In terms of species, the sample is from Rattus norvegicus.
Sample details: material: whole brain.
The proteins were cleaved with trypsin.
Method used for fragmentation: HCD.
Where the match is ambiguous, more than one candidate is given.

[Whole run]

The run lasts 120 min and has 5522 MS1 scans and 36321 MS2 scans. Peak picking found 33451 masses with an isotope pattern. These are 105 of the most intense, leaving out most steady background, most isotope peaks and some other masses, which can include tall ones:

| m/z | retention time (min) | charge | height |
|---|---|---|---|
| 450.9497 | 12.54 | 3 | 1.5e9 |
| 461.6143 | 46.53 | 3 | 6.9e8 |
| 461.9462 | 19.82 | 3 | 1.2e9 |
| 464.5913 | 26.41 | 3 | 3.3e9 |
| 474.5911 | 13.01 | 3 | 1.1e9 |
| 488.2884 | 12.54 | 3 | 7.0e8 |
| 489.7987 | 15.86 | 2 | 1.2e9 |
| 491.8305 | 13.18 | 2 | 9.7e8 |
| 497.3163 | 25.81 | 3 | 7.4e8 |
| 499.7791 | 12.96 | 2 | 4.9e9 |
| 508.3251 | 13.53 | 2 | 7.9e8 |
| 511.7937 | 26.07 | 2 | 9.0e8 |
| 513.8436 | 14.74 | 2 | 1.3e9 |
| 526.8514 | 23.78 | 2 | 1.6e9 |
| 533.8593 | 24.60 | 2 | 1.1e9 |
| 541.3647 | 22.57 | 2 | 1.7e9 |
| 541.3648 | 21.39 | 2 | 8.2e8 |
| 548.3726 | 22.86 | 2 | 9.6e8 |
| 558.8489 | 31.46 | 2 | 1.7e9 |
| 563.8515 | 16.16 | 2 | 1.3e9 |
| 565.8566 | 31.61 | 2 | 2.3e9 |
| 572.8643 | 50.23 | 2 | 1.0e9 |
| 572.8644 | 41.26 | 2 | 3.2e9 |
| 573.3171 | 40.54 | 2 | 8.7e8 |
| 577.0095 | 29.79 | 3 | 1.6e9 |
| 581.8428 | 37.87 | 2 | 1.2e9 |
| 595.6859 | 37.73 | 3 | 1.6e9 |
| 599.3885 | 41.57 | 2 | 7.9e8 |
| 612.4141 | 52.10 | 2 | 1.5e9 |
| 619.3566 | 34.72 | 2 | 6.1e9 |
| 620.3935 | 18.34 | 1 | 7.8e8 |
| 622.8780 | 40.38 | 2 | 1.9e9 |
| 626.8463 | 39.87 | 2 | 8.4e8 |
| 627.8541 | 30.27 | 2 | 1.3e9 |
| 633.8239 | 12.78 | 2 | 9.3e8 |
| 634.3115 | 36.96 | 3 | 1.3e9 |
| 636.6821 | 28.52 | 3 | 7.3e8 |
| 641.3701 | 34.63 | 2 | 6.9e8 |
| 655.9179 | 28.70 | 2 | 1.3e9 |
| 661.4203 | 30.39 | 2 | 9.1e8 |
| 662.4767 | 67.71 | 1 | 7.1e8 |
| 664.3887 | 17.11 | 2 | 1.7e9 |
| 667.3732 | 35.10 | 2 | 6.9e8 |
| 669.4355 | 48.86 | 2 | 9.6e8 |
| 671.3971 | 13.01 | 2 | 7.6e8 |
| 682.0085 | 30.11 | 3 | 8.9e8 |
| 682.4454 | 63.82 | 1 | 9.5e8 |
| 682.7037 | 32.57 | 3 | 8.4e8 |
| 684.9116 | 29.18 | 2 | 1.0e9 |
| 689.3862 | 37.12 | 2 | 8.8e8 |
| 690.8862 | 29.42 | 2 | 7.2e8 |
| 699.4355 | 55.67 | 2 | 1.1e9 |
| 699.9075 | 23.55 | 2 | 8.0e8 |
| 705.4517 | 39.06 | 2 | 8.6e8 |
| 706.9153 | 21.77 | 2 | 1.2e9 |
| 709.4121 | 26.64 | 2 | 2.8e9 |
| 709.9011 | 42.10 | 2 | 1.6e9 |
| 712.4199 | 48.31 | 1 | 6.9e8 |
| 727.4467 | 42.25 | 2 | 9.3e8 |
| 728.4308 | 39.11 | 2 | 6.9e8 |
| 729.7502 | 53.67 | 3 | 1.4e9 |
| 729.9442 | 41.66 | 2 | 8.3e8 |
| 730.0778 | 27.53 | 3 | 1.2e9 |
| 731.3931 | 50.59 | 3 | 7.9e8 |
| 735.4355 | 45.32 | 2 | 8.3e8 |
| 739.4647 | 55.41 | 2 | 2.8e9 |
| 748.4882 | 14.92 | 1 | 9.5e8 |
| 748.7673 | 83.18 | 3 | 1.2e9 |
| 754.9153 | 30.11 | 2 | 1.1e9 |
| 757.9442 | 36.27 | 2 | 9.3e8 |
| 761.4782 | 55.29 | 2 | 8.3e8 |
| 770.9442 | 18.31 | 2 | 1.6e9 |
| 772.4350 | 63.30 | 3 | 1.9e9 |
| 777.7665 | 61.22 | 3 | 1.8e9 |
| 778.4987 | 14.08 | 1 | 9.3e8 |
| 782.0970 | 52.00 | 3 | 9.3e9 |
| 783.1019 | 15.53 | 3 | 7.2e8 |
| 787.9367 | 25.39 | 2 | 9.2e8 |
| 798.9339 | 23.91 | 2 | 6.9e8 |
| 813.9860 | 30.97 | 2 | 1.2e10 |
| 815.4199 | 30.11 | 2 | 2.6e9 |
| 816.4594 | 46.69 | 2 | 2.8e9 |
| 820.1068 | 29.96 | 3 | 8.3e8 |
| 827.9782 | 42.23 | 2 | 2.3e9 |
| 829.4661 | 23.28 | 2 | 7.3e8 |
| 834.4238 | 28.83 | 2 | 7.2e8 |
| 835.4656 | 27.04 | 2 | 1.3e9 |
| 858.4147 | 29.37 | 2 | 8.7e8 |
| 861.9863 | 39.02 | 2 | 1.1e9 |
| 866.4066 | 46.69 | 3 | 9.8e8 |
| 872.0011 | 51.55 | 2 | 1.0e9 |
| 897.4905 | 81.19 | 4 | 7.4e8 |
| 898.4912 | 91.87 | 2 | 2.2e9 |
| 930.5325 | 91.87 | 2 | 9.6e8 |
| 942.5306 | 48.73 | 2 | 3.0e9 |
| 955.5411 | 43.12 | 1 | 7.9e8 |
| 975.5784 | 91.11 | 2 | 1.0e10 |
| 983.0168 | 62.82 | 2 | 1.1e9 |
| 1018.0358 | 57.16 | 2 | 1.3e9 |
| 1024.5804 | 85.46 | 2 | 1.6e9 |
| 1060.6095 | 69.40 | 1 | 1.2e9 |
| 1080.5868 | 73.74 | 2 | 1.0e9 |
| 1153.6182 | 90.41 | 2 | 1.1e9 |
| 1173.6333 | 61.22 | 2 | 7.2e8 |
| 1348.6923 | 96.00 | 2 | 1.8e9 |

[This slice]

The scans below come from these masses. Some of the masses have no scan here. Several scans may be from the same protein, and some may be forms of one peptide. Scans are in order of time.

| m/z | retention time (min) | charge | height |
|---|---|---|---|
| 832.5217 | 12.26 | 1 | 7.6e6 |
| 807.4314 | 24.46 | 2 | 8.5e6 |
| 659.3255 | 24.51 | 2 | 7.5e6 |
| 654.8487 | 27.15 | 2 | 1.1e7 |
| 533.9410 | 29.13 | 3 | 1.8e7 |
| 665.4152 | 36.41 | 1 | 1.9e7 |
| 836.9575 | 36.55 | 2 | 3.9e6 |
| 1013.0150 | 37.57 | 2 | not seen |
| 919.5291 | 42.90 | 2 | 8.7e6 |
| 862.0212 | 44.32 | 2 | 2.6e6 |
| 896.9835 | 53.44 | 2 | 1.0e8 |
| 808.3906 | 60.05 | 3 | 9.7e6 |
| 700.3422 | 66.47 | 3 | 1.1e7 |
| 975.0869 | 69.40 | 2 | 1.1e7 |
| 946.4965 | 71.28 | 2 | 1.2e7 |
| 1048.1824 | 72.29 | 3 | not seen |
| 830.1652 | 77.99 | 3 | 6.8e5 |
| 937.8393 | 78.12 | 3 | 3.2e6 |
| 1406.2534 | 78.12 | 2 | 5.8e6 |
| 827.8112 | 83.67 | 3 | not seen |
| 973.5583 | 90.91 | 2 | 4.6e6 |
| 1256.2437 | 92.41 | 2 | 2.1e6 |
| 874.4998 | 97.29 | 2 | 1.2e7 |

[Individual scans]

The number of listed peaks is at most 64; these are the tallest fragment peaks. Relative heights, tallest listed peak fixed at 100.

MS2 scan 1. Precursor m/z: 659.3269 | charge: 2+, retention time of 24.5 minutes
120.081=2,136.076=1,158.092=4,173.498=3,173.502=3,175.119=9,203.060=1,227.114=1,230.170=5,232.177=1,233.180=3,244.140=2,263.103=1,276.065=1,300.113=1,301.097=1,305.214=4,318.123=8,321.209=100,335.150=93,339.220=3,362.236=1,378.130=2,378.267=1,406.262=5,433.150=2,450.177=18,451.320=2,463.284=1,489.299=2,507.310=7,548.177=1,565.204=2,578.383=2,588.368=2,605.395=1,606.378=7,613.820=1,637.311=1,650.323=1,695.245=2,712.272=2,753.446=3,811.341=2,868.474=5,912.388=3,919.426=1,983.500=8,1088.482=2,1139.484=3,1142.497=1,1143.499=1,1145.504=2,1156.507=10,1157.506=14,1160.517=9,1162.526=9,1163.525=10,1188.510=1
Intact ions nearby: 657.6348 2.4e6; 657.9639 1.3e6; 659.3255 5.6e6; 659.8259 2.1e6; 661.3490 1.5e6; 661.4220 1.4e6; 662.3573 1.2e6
Matches:
  [+304.2071]-TTVFDDC[+57.0215]R | 0.99
Protein: Syntaxin binding protein 3 (Stxbp3, Q99PV2)
Assigned peaks: {"y2": 335.15, "y3": 450.18, "y1": 175.12, "b6": 983.50, "y2-17": 318.12, "b3": 606.38, "b2": 507.31, "b1": 406.26, "b5": 868.47, "whole tag": 305.21, "y1-17": 158.09, "b4": 753.45, "y7": 912.39, "imm F": 120.08, "y3-17": 433.15, "a3": 578.38, "y5-17": 695.25, "y5": 712.27, "int(FDD)": 378.13, "b3-18": 588.37, "b2-18": 489.30, "y4": 565.20, "y6": 811.34, "a1": 378.27, "precursor-18(2+)": 650.32, "y4-17": 548.18, "int(FD)": 263.10, "int(DC[+57.0215])": 276.07}

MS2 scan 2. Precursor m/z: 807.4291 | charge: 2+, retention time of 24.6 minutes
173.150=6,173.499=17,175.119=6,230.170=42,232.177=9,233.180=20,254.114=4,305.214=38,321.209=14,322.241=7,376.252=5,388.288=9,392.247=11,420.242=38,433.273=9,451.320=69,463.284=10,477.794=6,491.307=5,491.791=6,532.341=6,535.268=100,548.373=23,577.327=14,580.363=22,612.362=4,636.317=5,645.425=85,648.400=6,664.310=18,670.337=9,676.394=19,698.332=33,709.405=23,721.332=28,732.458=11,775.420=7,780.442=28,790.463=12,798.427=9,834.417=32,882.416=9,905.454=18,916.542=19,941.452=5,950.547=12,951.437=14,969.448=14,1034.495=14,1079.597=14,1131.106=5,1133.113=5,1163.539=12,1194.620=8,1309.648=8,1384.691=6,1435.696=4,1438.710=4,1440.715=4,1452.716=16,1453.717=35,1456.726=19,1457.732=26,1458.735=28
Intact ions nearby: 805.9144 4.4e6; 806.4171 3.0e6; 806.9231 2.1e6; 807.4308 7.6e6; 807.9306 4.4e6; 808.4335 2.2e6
Matches:
  [+304.2071]-DDEGIAEEK[+304.2071] | 0.99
Protein: Tyrosine-protein kinase (Jak1, A6JRN2)
Assigned peaks: {"b2": 535.27, "y1": 451.32, "b1": 420.24, "whole tag": 305.21, "b5": 834.42, "b4": 721.33, "y4": 780.44, "y3": 709.41, "y2": 580.36, "b3": 664.31, "b6": 905.45, "y7": 1079.60, "b7": 1034.50, "b8": 1163.54, "y6": 950.55, "a1": 392.25, "precursor-18(2+)": 798.43, "y8": 1194.62, "a3": 636.32}

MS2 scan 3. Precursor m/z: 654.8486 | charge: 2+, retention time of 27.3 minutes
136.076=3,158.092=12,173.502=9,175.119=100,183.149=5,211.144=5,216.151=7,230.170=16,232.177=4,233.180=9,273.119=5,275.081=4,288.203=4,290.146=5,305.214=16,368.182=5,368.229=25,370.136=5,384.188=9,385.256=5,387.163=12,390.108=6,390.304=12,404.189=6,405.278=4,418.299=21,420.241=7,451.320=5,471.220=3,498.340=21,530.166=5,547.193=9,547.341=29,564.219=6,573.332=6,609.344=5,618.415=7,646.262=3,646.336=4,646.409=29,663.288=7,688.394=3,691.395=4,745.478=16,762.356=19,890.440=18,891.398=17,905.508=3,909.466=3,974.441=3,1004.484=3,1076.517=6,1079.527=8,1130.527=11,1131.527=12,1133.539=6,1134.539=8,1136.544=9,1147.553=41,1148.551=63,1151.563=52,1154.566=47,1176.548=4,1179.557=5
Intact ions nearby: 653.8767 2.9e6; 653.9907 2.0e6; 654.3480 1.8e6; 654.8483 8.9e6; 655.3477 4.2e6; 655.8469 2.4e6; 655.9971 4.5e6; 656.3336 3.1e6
Matches:
  [+304.2071]-IEVVC[+57.0215]NDR | 0.99
Protein: Ubiquitin-like protein 5 (Ubl5, A0ABK0LJN3)
Assigned peaks: {"y1": 175.12, "b2": 547.34, "b3": 646.41, "b1": 418.30, "y6": 762.36, "y7": 891.40, "whole tag": 305.21, "b4": 745.48, "y3-17": 387.16, "y1-17": 158.09, "a1": 390.30, "y4-17": 547.19, "y5": 663.29, "a3": 618.42, "y4": 564.22, "y3": 404.19, "int(C[+57.0215]ND)": 390.11, "y2": 290.15, "y2-17": 273.12, "precursor-17(2+)": 646.34, "b5": 905.51, "y5-17": 646.26}

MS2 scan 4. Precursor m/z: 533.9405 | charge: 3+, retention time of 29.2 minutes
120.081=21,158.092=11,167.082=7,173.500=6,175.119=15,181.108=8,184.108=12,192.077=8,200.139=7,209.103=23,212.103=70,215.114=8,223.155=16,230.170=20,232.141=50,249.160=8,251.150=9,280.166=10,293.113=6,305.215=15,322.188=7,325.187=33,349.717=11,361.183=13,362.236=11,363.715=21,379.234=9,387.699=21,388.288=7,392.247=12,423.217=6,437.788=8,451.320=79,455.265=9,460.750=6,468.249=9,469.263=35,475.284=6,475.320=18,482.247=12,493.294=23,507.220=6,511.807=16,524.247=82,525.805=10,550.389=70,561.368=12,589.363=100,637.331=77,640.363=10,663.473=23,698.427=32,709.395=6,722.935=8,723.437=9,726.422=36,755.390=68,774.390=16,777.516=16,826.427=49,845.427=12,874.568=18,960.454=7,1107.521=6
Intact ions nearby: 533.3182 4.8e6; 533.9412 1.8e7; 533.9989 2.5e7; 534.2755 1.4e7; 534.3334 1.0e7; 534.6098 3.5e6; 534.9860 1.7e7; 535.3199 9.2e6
Matches:
  [+304.2071]-STFDAHIYEGR | 0.99
Protein: Protein kinase C delta type (Prkcd, P09215)
Assigned peaks: {"y4": 524.25, "y5": 637.33, "b4": 755.39, "y2": 232.14, "b5": 826.43, "b2": 493.29, "imm F": 120.08, "y6(2+)": 387.70, "y6": 774.39, "whole tag": 305.22, "y1": 175.12, "y3": 361.18, "b6(2+)": 482.25, "b1": 392.25, "y7": 845.43, "y1-17": 158.09, "b3": 640.36, "y2-17": 215.11, "y8": 960.45, "int(AHI)": 322.19, "y7(2+)": 423.22, "b2-18": 475.28, "y9": 1107.52, "y4-17": 507.22}
Another precursor seems to contribute: [+304.2071]-GLNHPNIVK[+304.2071], 3+, precursor 534.00. Ions: y1 451.32, b2 475.32, y2 550.39, b3 589.36, y3 663.47, b4 726.42, y4 777.52, y5 874.57

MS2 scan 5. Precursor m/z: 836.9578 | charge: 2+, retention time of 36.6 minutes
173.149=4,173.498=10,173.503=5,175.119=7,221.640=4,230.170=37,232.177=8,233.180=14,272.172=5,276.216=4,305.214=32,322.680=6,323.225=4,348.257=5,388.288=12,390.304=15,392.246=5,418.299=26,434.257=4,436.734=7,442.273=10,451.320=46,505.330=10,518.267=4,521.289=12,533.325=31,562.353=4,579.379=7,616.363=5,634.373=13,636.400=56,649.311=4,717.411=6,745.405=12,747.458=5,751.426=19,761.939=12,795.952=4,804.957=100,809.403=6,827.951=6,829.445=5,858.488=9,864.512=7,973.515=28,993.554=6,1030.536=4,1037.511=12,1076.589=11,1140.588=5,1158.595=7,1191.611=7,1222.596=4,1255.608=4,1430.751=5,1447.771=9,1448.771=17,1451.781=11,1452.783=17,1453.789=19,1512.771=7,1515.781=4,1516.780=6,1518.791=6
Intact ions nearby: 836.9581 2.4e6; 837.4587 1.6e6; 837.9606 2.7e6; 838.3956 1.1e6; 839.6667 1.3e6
Matches:
  [+304.2071]-LDM[+15.9949]EIDGQK[+304.2071] | 0.99
Protein: SWI/SNF-related matrix-associated actin-dependent regulator of chromatin subfamily B member 1 (Smarcb1, A0ABK0KYM1)
Assigned peaks: {"precursor-64(2+)": 804.96, "y3": 636.40, "y1": 451.32, "whole tag": 305.21, "b2": 533.33, "b6-64": 973.52, "b1": 418.30, "y4": 751.43, "a1": 390.30, "b4-64": 745.41, "b6": 1037.51, "y7-64": 1076.59, "a2": 505.33, "b5-64": 858.49, "y5": 864.51, "y8-64": 1191.61, "y2": 579.38, "b8-64": 1158.60, "y6": 993.55, "b4": 809.40, "precursor-18(2+)": 827.95, "y7": 1140.59, "b3-64": 616.36, "b7-64": 1030.54, "y2-17": 562.35, "b8": 1222.60, "y8": 1255.61}

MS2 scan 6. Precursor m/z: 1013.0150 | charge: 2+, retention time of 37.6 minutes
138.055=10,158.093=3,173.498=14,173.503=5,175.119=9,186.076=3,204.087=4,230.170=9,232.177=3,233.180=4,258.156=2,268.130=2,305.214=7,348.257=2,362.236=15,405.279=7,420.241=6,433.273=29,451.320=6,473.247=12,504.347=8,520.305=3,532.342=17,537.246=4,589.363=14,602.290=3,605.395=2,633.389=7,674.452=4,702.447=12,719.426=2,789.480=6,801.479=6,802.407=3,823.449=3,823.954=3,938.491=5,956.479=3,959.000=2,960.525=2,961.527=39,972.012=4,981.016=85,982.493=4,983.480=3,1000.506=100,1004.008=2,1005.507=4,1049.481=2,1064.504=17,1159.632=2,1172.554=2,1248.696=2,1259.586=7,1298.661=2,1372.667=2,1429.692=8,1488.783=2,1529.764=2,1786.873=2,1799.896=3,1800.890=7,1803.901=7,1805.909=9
Matches:
  [+304.2071]-GAVGLSGDPTSLESQM[+15.9949]R | 0.99
Protein: Spectrin repeat containing nuclear envelope protein 1 (Syne1, A0ABK0LBQ4)
Assigned peaks: {"y9-64": 1000.51, "precursor-64(2+)": 981.02, "b8": 961.53, "b2": 433.27, "y9": 1064.50, "b3": 532.34, "b1": 362.24, "b4": 589.36, "b5": 702.45, "y4-64": 473.25, "y1": 175.12, "y14-64": 1429.69, "a3": 504.35, "y12-64": 1259.59, "whole tag": 305.21, "a2": 405.28, "b6": 789.48, "a5": 674.45, "y4": 537.25, "y5-64": 602.29, "y7-64": 802.41, "y1-17": 158.09, "b10": 1159.63, "y13-64": 1372.67, "y11-64": 1172.55, "b13": 1488.78, "precursor-18(2+)": 1004.01, "y2-64": 258.16}

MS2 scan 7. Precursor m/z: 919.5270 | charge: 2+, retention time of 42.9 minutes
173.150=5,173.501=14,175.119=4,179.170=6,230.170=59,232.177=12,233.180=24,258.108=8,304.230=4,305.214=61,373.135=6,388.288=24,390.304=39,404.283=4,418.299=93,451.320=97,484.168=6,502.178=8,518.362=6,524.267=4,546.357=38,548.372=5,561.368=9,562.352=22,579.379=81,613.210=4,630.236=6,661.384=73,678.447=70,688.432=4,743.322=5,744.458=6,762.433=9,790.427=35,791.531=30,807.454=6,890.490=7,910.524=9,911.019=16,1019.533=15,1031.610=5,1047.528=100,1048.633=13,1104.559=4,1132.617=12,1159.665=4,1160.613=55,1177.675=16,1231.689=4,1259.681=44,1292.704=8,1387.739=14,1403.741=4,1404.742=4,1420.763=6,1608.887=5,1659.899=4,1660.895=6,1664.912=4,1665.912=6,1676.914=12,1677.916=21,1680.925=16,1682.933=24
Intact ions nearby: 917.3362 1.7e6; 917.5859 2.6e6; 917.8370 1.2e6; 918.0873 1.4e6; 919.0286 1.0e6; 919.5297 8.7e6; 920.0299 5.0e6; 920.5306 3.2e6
Matches:
  [+304.2071]-LQDEQEIVQK[+304.2071] | 0.99
Protein: Spectrin repeat containing nuclear envelope protein 1 (Syne1, A0ABK0LBQ4)
Assigned peaks: {"b6": 1047.53, "y1": 451.32, "b1": 418.30, "y2": 579.38, "b3": 661.38, "y3": 678.45, "whole tag": 305.21, "b7": 1160.61, "b8": 1259.68, "a1": 390.30, "b2": 546.36, "b4": 790.43, "y4": 791.53, "y2-17": 562.35, "y7": 1177.68, "precursor-17(2+)": 911.02, "a6": 1019.53, "b9": 1387.74, "y6": 1048.63, "a7": 1132.62, "y2-18": 561.37, "precursor-18(2+)": 910.52, "a4": 762.43, "int(EQ)": 258.11, "int(DEQE)": 502.18, "y8": 1292.70, "y9": 1420.76, "int(QDE)": 373.14, "a2": 518.36, "y6-17": 1031.61, "a8": 1231.69, "y7-18": 1159.67, "y9-17+i": 1404.74, "y9-17": 1403.74}

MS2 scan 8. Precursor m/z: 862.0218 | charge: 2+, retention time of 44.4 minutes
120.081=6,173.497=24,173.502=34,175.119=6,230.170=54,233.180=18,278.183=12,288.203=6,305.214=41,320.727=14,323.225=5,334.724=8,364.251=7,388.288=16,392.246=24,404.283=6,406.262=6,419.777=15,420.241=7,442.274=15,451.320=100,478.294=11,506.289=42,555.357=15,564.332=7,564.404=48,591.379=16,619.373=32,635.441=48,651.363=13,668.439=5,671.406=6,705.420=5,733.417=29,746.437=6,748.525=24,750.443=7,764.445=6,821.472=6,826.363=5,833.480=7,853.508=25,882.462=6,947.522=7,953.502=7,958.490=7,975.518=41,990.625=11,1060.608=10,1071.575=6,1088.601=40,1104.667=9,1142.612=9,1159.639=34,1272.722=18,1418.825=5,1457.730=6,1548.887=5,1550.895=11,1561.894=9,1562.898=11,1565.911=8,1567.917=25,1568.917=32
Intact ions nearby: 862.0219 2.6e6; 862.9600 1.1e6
Matches:
  [+304.2071]-SNLNQNLALK[+304.2071] | 0.99
Protein: Spectrin repeat containing nuclear envelope protein 1 (Syne1, A0ABK0LBQ4)
Assigned peaks: {"y1": 451.32, "y2": 564.40, "y3": 635.44, "b2": 506.29, "b6": 975.52, "whole tag": 305.21, "b7": 1088.60, "b8": 1159.64, "b3": 619.37, "b4": 733.42, "precursor-17(2+)": 853.51, "y4": 748.53, "b1": 392.25, "b9": 1272.72, "a3": 591.38, "y6": 990.63, "a2": 478.29, "a7": 1060.61, "y7": 1104.67, "b8-17": 1142.61, "a1": 364.25, "a6": 947.52, "b6-17": 958.49, "b7-17": 1071.58, "a4": 705.42}

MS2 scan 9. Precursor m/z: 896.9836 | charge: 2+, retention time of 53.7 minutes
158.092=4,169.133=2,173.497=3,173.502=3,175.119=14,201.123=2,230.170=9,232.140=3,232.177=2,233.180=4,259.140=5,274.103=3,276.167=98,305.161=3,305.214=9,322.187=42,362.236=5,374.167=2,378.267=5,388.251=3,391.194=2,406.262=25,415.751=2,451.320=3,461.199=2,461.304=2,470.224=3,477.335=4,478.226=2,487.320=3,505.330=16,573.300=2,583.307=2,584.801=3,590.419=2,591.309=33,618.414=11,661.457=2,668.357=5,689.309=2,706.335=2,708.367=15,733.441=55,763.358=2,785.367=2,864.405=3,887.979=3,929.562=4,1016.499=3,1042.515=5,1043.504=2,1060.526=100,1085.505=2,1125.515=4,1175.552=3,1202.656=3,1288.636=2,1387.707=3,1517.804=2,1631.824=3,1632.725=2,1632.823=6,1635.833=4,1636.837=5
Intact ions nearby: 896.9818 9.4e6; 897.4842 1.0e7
Matches:
  [+304.2071]-TVLDPVTGDLSDTR | 0.99
Protein: Splicing factor 3B subunit 3 (Sf3b3, E9PT66)
Assigned peaks: {"y10": 1060.53, "y2": 276.17, "b4": 733.44, "y5": 591.31, "b1": 406.26, "b2": 505.33, "y1": 175.12, "b3": 618.41, "whole tag": 305.21, "a1": 378.27, "y10-18": 1042.52, "y2-17": 259.14, "y1-17": 158.09, "a2": 477.34, "b6": 929.56, "y11": 1175.55, "int(PVTGD)": 470.22, "y13": 1387.71, "y8": 864.41, "int(TGD)": 274.10, "b9": 1202.66, "b2-18": 487.32, "precursor-18(2+)": 887.98, "y12": 1288.64, "y10-17": 1043.50, "y7": 763.36, "y3-17": 374.17, "y4": 478.23, "int(VT)": 201.12, "y5-18": 573.30, "b12": 1517.80, "a3": 590.42, "y6-17": 689.31, "y3": 391.19, "int(PVTGDL)": 583.31, "y6": 706.34, "y4-17": 461.20}
Another precursor seems to contribute: [+304.2071]-TFDTNSDGTIDFR, 2+, precursor 896.94. Ions: y2 322.19, b3 668.36, y6 708.37, b7 1085.51, y10 1125.52

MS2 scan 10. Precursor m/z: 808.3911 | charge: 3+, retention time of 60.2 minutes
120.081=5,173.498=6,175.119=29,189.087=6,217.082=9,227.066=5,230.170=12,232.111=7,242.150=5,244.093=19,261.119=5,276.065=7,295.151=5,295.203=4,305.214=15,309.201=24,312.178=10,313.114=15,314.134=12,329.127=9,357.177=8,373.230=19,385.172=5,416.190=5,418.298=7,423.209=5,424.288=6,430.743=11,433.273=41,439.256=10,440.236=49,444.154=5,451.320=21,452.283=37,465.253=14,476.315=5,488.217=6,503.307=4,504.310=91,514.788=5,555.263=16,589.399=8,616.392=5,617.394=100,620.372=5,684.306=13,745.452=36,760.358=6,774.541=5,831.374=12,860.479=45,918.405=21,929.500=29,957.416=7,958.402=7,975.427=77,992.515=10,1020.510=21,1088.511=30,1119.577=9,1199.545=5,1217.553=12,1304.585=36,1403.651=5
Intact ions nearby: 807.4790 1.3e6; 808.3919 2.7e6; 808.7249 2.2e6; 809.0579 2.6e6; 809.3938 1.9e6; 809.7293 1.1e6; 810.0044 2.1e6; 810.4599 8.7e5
Matches:
  [+304.2071]-QALQDC[+57.0215]VSELGSFEDQHR | 0.99
Protein: Spectrin repeat containing nuclear envelope protein 1 (Syne1, A0ABK0LBQ4)
Assigned peaks: {"b3": 617.39, "b2": 504.31, "y8": 975.43, "y3": 440.24, "b5": 860.48, "b1": 433.27, "y11": 1304.59, "b4": 745.45, "y9": 1088.51, "y1": 175.12, "b6": 1020.51, "y7": 918.41, "int(QD)": 244.09, "y4": 555.26, "whole tag": 305.21, "y5": 684.31, "y10": 1217.55, "y6": 831.37, "y2": 312.18, "a6": 992.52, "int(SE)": 217.08, "b7": 1119.58, "a3": 589.40, "int(LQD)": 357.18, "y8-17": 958.40, "int(DC[+57.0215])": 276.07, "y8-18": 957.42, "int(SE-28)": 189.09, "y8(2+)": 488.22, "y2-17": 295.15, "y3-17": 423.21, "y12": 1403.65, "imm F": 120.08, "a2": 476.32, "int(LQ)": 242.15, "y6(2+)": 416.19, "y10-18": 1199.55}

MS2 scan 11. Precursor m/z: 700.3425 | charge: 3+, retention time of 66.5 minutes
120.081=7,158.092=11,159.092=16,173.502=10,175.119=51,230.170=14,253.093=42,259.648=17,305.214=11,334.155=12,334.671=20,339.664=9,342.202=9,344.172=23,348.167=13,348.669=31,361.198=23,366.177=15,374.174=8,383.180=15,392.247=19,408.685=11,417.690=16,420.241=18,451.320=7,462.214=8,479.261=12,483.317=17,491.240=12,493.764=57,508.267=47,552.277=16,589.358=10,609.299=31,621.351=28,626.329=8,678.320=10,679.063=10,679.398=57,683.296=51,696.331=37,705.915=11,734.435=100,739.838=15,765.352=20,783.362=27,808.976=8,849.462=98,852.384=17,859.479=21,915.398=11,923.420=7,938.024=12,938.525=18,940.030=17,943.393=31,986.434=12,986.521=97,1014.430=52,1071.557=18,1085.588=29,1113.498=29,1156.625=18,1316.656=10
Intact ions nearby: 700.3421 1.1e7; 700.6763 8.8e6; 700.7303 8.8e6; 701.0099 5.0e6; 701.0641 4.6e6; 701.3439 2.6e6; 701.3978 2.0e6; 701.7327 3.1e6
Matches:
  [+304.2071]-SC[+57.0215]GSSC[+57.0215]AVHDLIFWR | 0.99
Protein: Isoform 2 of Reticulon-3 (Rtn3, Q6RJR6-2) (or a close relative)
Assigned peaks: {"y5": 734.44, "y6": 849.46, "y7": 986.52, "y7(2+)": 493.76, "b7": 1014.43, "b10(2+)": 683.30, "y1": 175.12, "y3": 508.27, "int(HD)": 253.09, "b4": 696.33, "b6": 943.39, "b3": 609.30, "b8": 1113.50, "y8": 1085.59, "y4": 621.35, "b5": 783.36, "y2": 361.20, "y2-17": 344.17, "b5-18": 765.35, "b1": 392.25, "y9": 1156.63, "b2": 552.28, "imm W": 159.09, "b11(2+)": 739.84, "int(HDL)": 366.18, "a7": 986.43, "y3-17": 491.24, "int(HDLI)": 479.26, "int(FW)": 334.16, "y1-17": 158.09, "whole tag": 305.21, "a6": 915.40, "y10": 1316.66, "b4-18": 678.32, "int(DLI)": 342.20, "imm F": 120.08}

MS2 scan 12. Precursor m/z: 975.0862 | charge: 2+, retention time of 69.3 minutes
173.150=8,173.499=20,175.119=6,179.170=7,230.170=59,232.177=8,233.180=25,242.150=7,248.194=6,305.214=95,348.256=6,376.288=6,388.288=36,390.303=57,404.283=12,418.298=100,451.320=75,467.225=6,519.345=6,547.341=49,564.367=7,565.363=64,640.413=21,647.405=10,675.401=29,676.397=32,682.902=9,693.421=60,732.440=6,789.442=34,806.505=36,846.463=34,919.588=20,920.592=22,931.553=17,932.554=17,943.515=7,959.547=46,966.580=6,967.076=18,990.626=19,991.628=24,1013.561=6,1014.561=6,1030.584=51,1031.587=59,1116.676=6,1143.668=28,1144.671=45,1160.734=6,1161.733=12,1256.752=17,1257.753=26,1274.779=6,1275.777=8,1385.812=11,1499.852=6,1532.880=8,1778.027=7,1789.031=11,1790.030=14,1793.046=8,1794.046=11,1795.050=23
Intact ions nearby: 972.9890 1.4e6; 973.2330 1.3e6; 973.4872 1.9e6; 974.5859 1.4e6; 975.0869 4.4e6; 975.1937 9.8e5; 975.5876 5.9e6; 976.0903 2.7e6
Matches:
  [+304.2071]-IEQNGLALIQNK[+304.2071] | 0.99
Protein: Spectrin repeat containing nuclear envelope protein 1 (Syne1, A0ABK0LBQ4)
Assigned peaks: {"b1": 418.30, "whole tag": 305.21, "y1": 451.32, "y2": 565.36, "y3": 693.42, "b7+i": 1031.59, "a1": 390.30, "b7": 1030.58, "b2": 547.34, "b6": 959.55, "y4": 806.51, "b4": 789.44, "b5": 846.46, "y3-17": 676.40, "b3": 675.40, "b8": 1143.67, "y9-17": 1257.75, "y5+i": 920.59, "y5": 919.59, "y6": 990.63, "b9": 1256.75, "a6+i": 932.55, "a6": 931.55, "y10-17": 1385.81, "a3": 647.41, "y9+i": 1275.78, "int(IQ)": 242.15, "y8": 1160.73, "y9": 1274.78, "b7-17+i": 1014.56, "precursor-17(2+)": 966.58, "a2": 519.35, "b7-17": 1013.56}

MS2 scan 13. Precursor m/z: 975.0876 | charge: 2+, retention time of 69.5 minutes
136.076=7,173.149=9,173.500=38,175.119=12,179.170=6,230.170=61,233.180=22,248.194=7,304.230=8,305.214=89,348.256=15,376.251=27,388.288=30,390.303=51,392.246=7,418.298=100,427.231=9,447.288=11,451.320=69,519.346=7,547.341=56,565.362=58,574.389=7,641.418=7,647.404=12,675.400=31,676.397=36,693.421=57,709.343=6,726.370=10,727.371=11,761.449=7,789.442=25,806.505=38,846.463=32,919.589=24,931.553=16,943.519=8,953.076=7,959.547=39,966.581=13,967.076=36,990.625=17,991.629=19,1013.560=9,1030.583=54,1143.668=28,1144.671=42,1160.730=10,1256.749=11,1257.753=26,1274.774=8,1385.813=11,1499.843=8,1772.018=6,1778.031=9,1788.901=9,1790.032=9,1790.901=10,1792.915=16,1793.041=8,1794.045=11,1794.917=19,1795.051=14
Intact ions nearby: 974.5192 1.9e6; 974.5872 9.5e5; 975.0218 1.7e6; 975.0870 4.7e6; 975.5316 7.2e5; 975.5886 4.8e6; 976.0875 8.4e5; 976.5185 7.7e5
The same precursor as scan 12 and at about the same time. Shared peaks include that scan's y1, y2, y3, y4, y5, y6, y8 and y9.
Matches:
  [+304.2071]-IEQNGLALIQNK[+304.2071] | 0.99
Protein: Spectrin repeat containing nuclear envelope protein 1 (Syne1, A0ABK0LBQ4)
Assigned peaks: {"b1": 418.30, "whole tag": 305.21, "y1": 451.32, "y2": 565.36, "y3": 693.42, "b2": 547.34, "b7": 1030.58, "a1": 390.30, "b6": 959.55, "y4": 806.51, "y3-17": 676.40, "b5": 846.46, "b3": 675.40, "b8": 1143.67, "y9-17": 1257.75, "b4": 789.44, "y5": 919.59, "y6+i": 991.63, "y6": 990.63, "a6": 931.55, "precursor-17(2+)": 966.58, "a3": 647.40, "b9": 1256.75, "y10-17": 1385.81, "y8": 1160.73, "b7-17": 1013.56, "y9": 1274.77, "a2": 519.35, "a4": 761.45}

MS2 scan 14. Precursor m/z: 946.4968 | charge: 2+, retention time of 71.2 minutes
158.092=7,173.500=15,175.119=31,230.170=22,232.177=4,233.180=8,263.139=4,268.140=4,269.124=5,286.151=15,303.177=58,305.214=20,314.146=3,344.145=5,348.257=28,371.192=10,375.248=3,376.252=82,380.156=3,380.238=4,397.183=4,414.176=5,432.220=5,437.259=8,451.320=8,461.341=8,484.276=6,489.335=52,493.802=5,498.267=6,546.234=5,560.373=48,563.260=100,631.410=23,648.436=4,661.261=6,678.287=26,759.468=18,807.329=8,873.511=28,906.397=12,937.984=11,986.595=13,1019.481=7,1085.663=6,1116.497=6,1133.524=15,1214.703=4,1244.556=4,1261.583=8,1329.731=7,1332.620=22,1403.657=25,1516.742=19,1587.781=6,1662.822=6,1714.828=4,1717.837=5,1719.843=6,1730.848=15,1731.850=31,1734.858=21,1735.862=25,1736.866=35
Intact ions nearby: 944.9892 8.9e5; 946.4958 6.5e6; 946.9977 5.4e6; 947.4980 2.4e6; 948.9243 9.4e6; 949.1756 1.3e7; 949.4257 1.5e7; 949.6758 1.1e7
Matches:
  [+304.2071]-ALAAQNIVEDMEQR | 0.99
Protein: UDP-N-acetylglucosamine pyrophosphorylase 1 (Uap1, D3ZF39)
Assigned peaks: {"y4": 563.26, "b1": 376.25, "y2": 303.18, "b2": 489.34, "b3": 560.37, "y1": 175.12, "b6": 873.51, "a1": 348.26, "y5": 678.29, "y12": 1403.66, "b4": 631.41, "y11": 1332.62, "whole tag": 305.21, "y13": 1516.74, "b5": 759.47, "y2-17": 286.15, "y9": 1133.52, "b7": 986.60, "y7": 906.40, "precursor-17(2+)": 937.98, "a2": 461.34, "y6": 807.33, "y10": 1261.58, "y1-17": 158.09, "b10": 1329.73, "y8": 1019.48, "b8": 1085.66, "y5-17": 661.26, "y9-17": 1116.50, "y3": 432.22, "int(VED)": 344.15, "y4-17": 546.23, "y10-17": 1244.56, "b9": 1214.70, "int(AQN)": 314.15}

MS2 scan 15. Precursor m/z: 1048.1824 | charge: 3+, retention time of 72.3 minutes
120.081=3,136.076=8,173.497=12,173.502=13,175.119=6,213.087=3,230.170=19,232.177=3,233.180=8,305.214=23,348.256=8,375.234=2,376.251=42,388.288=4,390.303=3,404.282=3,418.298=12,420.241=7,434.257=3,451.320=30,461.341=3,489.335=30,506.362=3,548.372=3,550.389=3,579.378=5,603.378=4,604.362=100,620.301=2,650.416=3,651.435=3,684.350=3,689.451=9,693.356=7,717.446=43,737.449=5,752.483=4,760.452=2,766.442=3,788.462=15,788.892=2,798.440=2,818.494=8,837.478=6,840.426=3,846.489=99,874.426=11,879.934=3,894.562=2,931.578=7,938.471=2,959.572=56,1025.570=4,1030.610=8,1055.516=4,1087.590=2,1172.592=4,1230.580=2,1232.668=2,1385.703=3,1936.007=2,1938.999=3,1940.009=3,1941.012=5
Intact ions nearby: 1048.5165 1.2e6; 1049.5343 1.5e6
Matches:
  [+304.2071]-LC[+57.0215]DFGSATTISHYPDYSWSAQK[+304.2071] | 0.90
Protein: Cyclin-G-associated kinase (Gak, P97874)
Assigned peaks: {"y1": 451.32, "whole tag": 305.21, "b1": 418.30, "imm Y": 136.08, "b3": 693.36, "y4": 737.45, "y2": 579.38, "b7": 1055.52, "a1": 390.30, "y9-18(2+)": 684.35, "y9": 1385.70, "b4": 840.43, "y3": 650.42, "imm F": 120.08, "b12-18(2+)": 788.89}

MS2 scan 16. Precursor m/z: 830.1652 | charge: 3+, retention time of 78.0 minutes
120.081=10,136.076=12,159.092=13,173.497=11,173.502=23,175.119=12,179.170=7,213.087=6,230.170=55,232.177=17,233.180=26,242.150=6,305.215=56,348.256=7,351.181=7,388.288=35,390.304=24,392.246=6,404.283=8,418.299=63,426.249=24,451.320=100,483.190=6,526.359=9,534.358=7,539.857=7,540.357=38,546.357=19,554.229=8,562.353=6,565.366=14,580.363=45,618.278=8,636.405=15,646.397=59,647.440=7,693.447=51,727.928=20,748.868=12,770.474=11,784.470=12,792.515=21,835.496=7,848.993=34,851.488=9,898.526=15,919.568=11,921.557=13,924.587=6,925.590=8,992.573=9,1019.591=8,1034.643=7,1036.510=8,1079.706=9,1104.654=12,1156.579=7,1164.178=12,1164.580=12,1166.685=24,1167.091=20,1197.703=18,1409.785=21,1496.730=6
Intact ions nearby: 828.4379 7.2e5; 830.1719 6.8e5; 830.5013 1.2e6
Matches:
  [+304.2071]-LQTK[+304.2071]PDYLEVLEK[+304.2071] | 0.99
Protein: SLIT and NTRK-like family, member 3 (Slitrk3, D4A062)
Assigned peaks: {"y1": 451.32, "b1": 418.30, "b6(2+)": 646.40, "whole tag": 305.22, "y3": 693.45, "y2": 580.36, "b4(2+)": 540.36, "b9(2+)": 848.99, "a1": 390.30, "y9": 1409.79, "y4": 792.52, "b7(2+)": 727.93, "b2": 546.36, "y7": 1197.70, "b10(2+)": 898.53, "y5": 921.56, "b8(2+)": 784.47, "imm Y": 136.08, "b4": 1079.71, "int(PDYLE)": 618.28, "b12(2+)": 1019.59, "int(TK[+304.2071])": 534.36, "y6": 1034.64, "y2-18": 562.35, "int(PD)": 213.09}

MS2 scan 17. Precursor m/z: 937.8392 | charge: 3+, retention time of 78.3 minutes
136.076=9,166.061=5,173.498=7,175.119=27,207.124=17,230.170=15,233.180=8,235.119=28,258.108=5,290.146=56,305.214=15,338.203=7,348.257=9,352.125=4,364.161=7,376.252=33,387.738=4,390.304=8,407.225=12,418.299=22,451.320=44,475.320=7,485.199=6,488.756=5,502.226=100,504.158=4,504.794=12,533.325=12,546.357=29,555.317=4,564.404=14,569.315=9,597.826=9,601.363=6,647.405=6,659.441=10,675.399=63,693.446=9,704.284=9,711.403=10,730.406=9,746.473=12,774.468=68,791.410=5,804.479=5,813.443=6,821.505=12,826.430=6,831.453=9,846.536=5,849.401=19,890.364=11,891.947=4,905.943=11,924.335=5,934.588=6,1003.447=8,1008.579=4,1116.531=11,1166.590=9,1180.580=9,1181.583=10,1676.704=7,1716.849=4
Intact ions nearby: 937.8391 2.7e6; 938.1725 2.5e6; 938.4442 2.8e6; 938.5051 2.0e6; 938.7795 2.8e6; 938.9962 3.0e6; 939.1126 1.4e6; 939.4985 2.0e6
Matches:
  [+304.2071]-APQETYADIGGLDNQIQEIK[+304.2071] | 0.99
Protein: 26S proteasome regulatory subunit 4 (Psmc1, P62193)
Assigned peaks: {"y1": 451.32, "b1": 376.25, "whole tag": 305.21, "y2": 564.40, "y4": 821.51, "b8+i": 1181.58, "b8": 1180.58, "a1": 348.26, "imm Y": 136.08, "b5": 831.45, "b4": 730.41, "y3": 693.45, "y5": 934.59, "b5-18": 813.44, "b3": 601.36, "y4-17": 804.48}
Another precursor seems to contribute: [+304.2071]-LQEVPHEGPMC[+57.0215]DLLWSDPDDR, 3+, precursor 938.44. Ions: y1 175.12, y2 290.15, y4 502.23, b2 546.36, b3 675.40, y6 704.28, b4 774.47, y7 890.36, y8 1003.45, b6 1008.58, y9 1116.53, y14 1676.70

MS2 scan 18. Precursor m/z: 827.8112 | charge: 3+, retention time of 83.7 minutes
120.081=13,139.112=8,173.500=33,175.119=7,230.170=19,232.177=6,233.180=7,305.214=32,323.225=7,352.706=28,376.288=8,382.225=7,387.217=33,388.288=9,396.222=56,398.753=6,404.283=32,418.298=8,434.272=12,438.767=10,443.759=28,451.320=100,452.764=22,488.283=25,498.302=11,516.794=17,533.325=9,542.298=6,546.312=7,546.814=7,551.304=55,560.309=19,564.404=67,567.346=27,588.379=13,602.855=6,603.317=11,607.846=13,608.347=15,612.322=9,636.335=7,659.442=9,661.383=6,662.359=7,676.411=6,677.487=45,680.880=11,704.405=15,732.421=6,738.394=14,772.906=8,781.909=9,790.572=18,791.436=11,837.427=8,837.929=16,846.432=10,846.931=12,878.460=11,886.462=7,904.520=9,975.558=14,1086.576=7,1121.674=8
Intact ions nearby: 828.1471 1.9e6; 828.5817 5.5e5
Matches:
  [+304.2071]-VYHSLAGSLQDSEILLK[+304.2071] | 0.99
Protein: Spectrin repeat containing nuclear envelope protein 1 (Syne1, A0ABK0LBQ4)
Assigned peaks: {"y1": 451.32, "y2": 564.40, "b4(2+)": 396.22, "b8-18(2+)": 551.30, "y3": 677.49, "b4-18(2+)": 387.22, "whole tag": 305.21, "b1": 404.28, "b3(2+)": 352.71, "b5-18(2+)": 443.76, "b2": 567.35, "b6(2+)": 488.28, "b5(2+)": 452.76, "b8(2+)": 560.31, "y4": 790.57, "b7(2+)": 516.79, "b9-18(2+)+i": 608.35, "b3": 704.41, "b6": 975.56, "b11(2+)": 738.39, "b9-18(2+)": 607.85, "b13(2+)+i": 846.93, "b4": 791.44, "b10(2+)": 680.88, "b13(2+)": 846.43, "b12(2+)": 781.91, "b5": 904.52, "a1": 376.29, "b13-18(2+)": 837.43, "y7": 1121.67, "b12-18(2+)": 772.91, "a3": 676.41}

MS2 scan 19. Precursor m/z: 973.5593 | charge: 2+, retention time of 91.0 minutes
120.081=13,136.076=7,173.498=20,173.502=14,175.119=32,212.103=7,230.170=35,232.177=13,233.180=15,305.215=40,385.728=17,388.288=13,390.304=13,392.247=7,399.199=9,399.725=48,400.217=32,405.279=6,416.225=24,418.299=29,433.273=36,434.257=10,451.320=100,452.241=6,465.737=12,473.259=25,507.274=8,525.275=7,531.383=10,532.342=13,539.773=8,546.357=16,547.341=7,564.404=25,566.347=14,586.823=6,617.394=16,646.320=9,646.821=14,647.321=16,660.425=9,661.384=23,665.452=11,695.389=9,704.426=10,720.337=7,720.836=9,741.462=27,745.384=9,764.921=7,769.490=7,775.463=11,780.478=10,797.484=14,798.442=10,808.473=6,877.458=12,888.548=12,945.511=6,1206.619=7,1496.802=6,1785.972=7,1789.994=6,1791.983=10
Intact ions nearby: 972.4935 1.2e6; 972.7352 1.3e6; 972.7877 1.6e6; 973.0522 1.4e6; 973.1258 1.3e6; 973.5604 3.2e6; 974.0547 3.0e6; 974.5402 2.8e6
Matches:
  [+304.2071]-QLASALSYLEDK[+304.2071] | 0.99
Protein: Tyrosine-protein kinase (Jak1, A6JRN2)
Assigned peaks: {"y1": 451.32, "whole tag": 305.22, "b1": 433.27, "b2": 546.36, "b3": 617.39, "y2": 566.35, "b6": 888.55, "b5": 775.46, "b4": 704.43, "y3": 695.39, "imm Y": 136.08, "y4": 808.47, "a1": 405.28}

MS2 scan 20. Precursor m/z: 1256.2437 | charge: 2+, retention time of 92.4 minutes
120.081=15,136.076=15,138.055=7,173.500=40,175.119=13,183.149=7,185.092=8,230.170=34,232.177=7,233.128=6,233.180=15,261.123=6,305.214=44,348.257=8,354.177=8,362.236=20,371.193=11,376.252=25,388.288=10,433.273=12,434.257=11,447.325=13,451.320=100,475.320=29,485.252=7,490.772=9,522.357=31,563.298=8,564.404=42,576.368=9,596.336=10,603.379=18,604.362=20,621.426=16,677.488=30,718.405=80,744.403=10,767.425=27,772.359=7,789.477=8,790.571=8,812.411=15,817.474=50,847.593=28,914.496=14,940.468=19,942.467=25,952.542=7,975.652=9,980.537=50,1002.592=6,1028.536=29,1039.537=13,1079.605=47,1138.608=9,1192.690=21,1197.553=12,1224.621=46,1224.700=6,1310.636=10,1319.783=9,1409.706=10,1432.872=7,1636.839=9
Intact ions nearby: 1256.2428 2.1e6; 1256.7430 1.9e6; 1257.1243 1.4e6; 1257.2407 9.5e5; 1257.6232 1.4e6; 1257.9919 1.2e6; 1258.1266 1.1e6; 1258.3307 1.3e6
Matches:
  [+304.2071]-GIQDVYVLSEQQGLLLK[+304.2071] | 0.99
Protein: Major vault protein (Mvp, Q62667)
Assigned peaks: {"y1": 451.32, "b4": 718.41, "b6": 980.54, "b5": 817.47, "b7": 1079.61, "whole tag": 305.21, "y2": 564.40, "y3": 677.49, "b2": 475.32, "y5": 847.59, "b8": 1192.69, "b1": 362.24, "b3": 603.38, "imm Y": 136.08, "a2": 447.33, "y9": 1319.78, "y6": 975.65, "a5": 789.48, "y4": 790.57, "y10": 1432.87, "a6": 952.54}
Another precursor seems to contribute: [+304.2071]-AGYTDQVVIGM[+15.9949]DVAASEFYR, 2+, precursor 1256.62. Ions: y1 175.12, b2 433.27, y3 485.25, b3 596.34, y6 772.36, b5 812.41, b6 940.47, y8 942.47, b7 1039.54, b8 1138.61

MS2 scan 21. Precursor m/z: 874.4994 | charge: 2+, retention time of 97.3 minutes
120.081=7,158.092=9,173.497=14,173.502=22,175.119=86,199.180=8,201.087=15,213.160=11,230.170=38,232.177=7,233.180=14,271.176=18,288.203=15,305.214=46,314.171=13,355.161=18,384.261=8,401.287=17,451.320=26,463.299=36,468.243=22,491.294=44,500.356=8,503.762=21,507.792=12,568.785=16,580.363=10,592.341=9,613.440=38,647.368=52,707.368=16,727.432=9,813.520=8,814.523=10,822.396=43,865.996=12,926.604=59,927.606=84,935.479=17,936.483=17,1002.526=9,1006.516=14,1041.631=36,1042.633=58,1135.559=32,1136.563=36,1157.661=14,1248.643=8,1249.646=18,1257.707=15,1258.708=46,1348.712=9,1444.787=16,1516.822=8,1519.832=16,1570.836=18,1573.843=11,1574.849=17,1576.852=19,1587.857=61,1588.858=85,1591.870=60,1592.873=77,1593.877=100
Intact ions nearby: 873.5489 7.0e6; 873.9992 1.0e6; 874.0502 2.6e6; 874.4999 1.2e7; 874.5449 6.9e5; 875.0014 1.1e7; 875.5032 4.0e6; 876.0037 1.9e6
Matches:
  [+304.2071]-WTDDLAELVLLR | 0.99
Protein: Spectrin repeat containing nuclear envelope protein 1 (Syne1, A0ABK0LBQ4)
Assigned peaks: {"y1": 175.12, "y8": 926.60, "whole tag": 305.21, "b1": 491.29, "b4": 822.40, "y5": 613.44, "b7+i": 1136.56, "a1": 463.30, "y9": 1041.63, "b7": 1135.56, "y2-17": 271.18, "b5+i": 936.48, "y3": 401.29, "b5": 935.48, "b3": 707.37, "y2": 288.20, "y11": 1257.71, "b6": 1006.52, "int(LAE)": 314.17, "y1-17": 158.09, "b2": 592.34, "b8": 1248.64, "y4": 500.36, "y7": 813.52, "y3-17": 384.26}

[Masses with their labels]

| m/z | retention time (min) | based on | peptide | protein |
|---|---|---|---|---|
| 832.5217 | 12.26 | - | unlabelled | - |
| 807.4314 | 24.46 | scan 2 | [+304.2071]-DDEGIAEEK[+304.2071] | Jak1 |
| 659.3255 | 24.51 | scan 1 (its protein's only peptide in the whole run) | [+304.2071]-TTVFDDC[+57.0215]R | Stxbp3 (rests on one peptide) |
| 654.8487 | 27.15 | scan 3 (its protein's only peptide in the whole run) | [+304.2071]-IEVVC[+57.0215]NDR | Ubl5 (rests on one peptide) |
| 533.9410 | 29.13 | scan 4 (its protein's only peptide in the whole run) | [+304.2071]-STFDAHIYEGR | Prkcd (rests on one peptide) |
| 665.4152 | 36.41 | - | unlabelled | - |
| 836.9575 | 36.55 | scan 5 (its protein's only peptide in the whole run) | [+304.2071]-LDM[+15.9949]EIDGQK[+304.2071] | Smarcb1 (rests on one peptide) |
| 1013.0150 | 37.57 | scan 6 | [+304.2071]-GAVGLSGDPTSLESQM[+15.9949]R | Syne1 |
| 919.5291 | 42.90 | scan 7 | [+304.2071]-LQDEQEIVQK[+304.2071] | Syne1 |
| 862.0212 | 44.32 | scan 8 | [+304.2071]-SNLNQNLALK[+304.2071] | Syne1 |
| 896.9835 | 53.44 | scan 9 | [+304.2071]-TVLDPVTGDLSDTR | Sf3b3 |
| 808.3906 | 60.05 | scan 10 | [+304.2071]-QALQDC[+57.0215]VSELGSFEDQHR | Syne1 |
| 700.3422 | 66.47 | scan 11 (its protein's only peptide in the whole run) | [+304.2071]-SC[+57.0215]GSSC[+57.0215]AVHDLIFWR | Rtn3 (or a close relative) (rests on one peptide) |
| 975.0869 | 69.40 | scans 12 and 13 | [+304.2071]-IEQNGLALIQNK[+304.2071] | Syne1 |
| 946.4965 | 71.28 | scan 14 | [+304.2071]-ALAAQNIVEDMEQR | Uap1 |
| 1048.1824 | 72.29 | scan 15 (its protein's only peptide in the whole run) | [+304.2071]-LC[+57.0215]DFGSATTISHYPDYSWSAQK[+304.2071] | Gak (rests on one peptide) |
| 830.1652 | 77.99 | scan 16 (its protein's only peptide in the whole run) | [+304.2071]-LQTK[+304.2071]PDYLEVLEK[+304.2071] | Slitrk3 (rests on one peptide) |
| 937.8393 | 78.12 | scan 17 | [+304.2071]-APQETYADIGGLDNQIQEIK[+304.2071] | Psmc1 |
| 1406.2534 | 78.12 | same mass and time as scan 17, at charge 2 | [+304.2071]-APQETYADIGGLDNQIQEIK[+304.2071] | Psmc1 |
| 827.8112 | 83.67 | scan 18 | [+304.2071]-VYHSLAGSLQDSEILLK[+304.2071] | Syne1 |
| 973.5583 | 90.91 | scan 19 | [+304.2071]-QLASALSYLEDK[+304.2071] | Jak1 |
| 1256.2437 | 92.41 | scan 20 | [+304.2071]-GIQDVYVLSEQQGLLLK[+304.2071] | Mvp |
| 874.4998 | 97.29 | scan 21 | [+304.2071]-WTDDLAELVLLR | Syne1 |

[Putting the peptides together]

- Scans 2 and 19: 2 peptides of Tyrosine-protein kinase (Jak1, A6JRN2). These scans cover residues 606-614 and 696-707 of its 1153 residues.
- Scans 6, 7, 8, 10, 12, 13, 18 and 21: 7 peptides of Spectrin repeat containing nuclear envelope protein 1 (Syne1, A0ABK0LBQ4). These scans cover residues 21-30, 2496-2513, 4805-4821, 6567-6576, 7069-7080, 7712-7723 and 8306-8322 of its 8717 residues.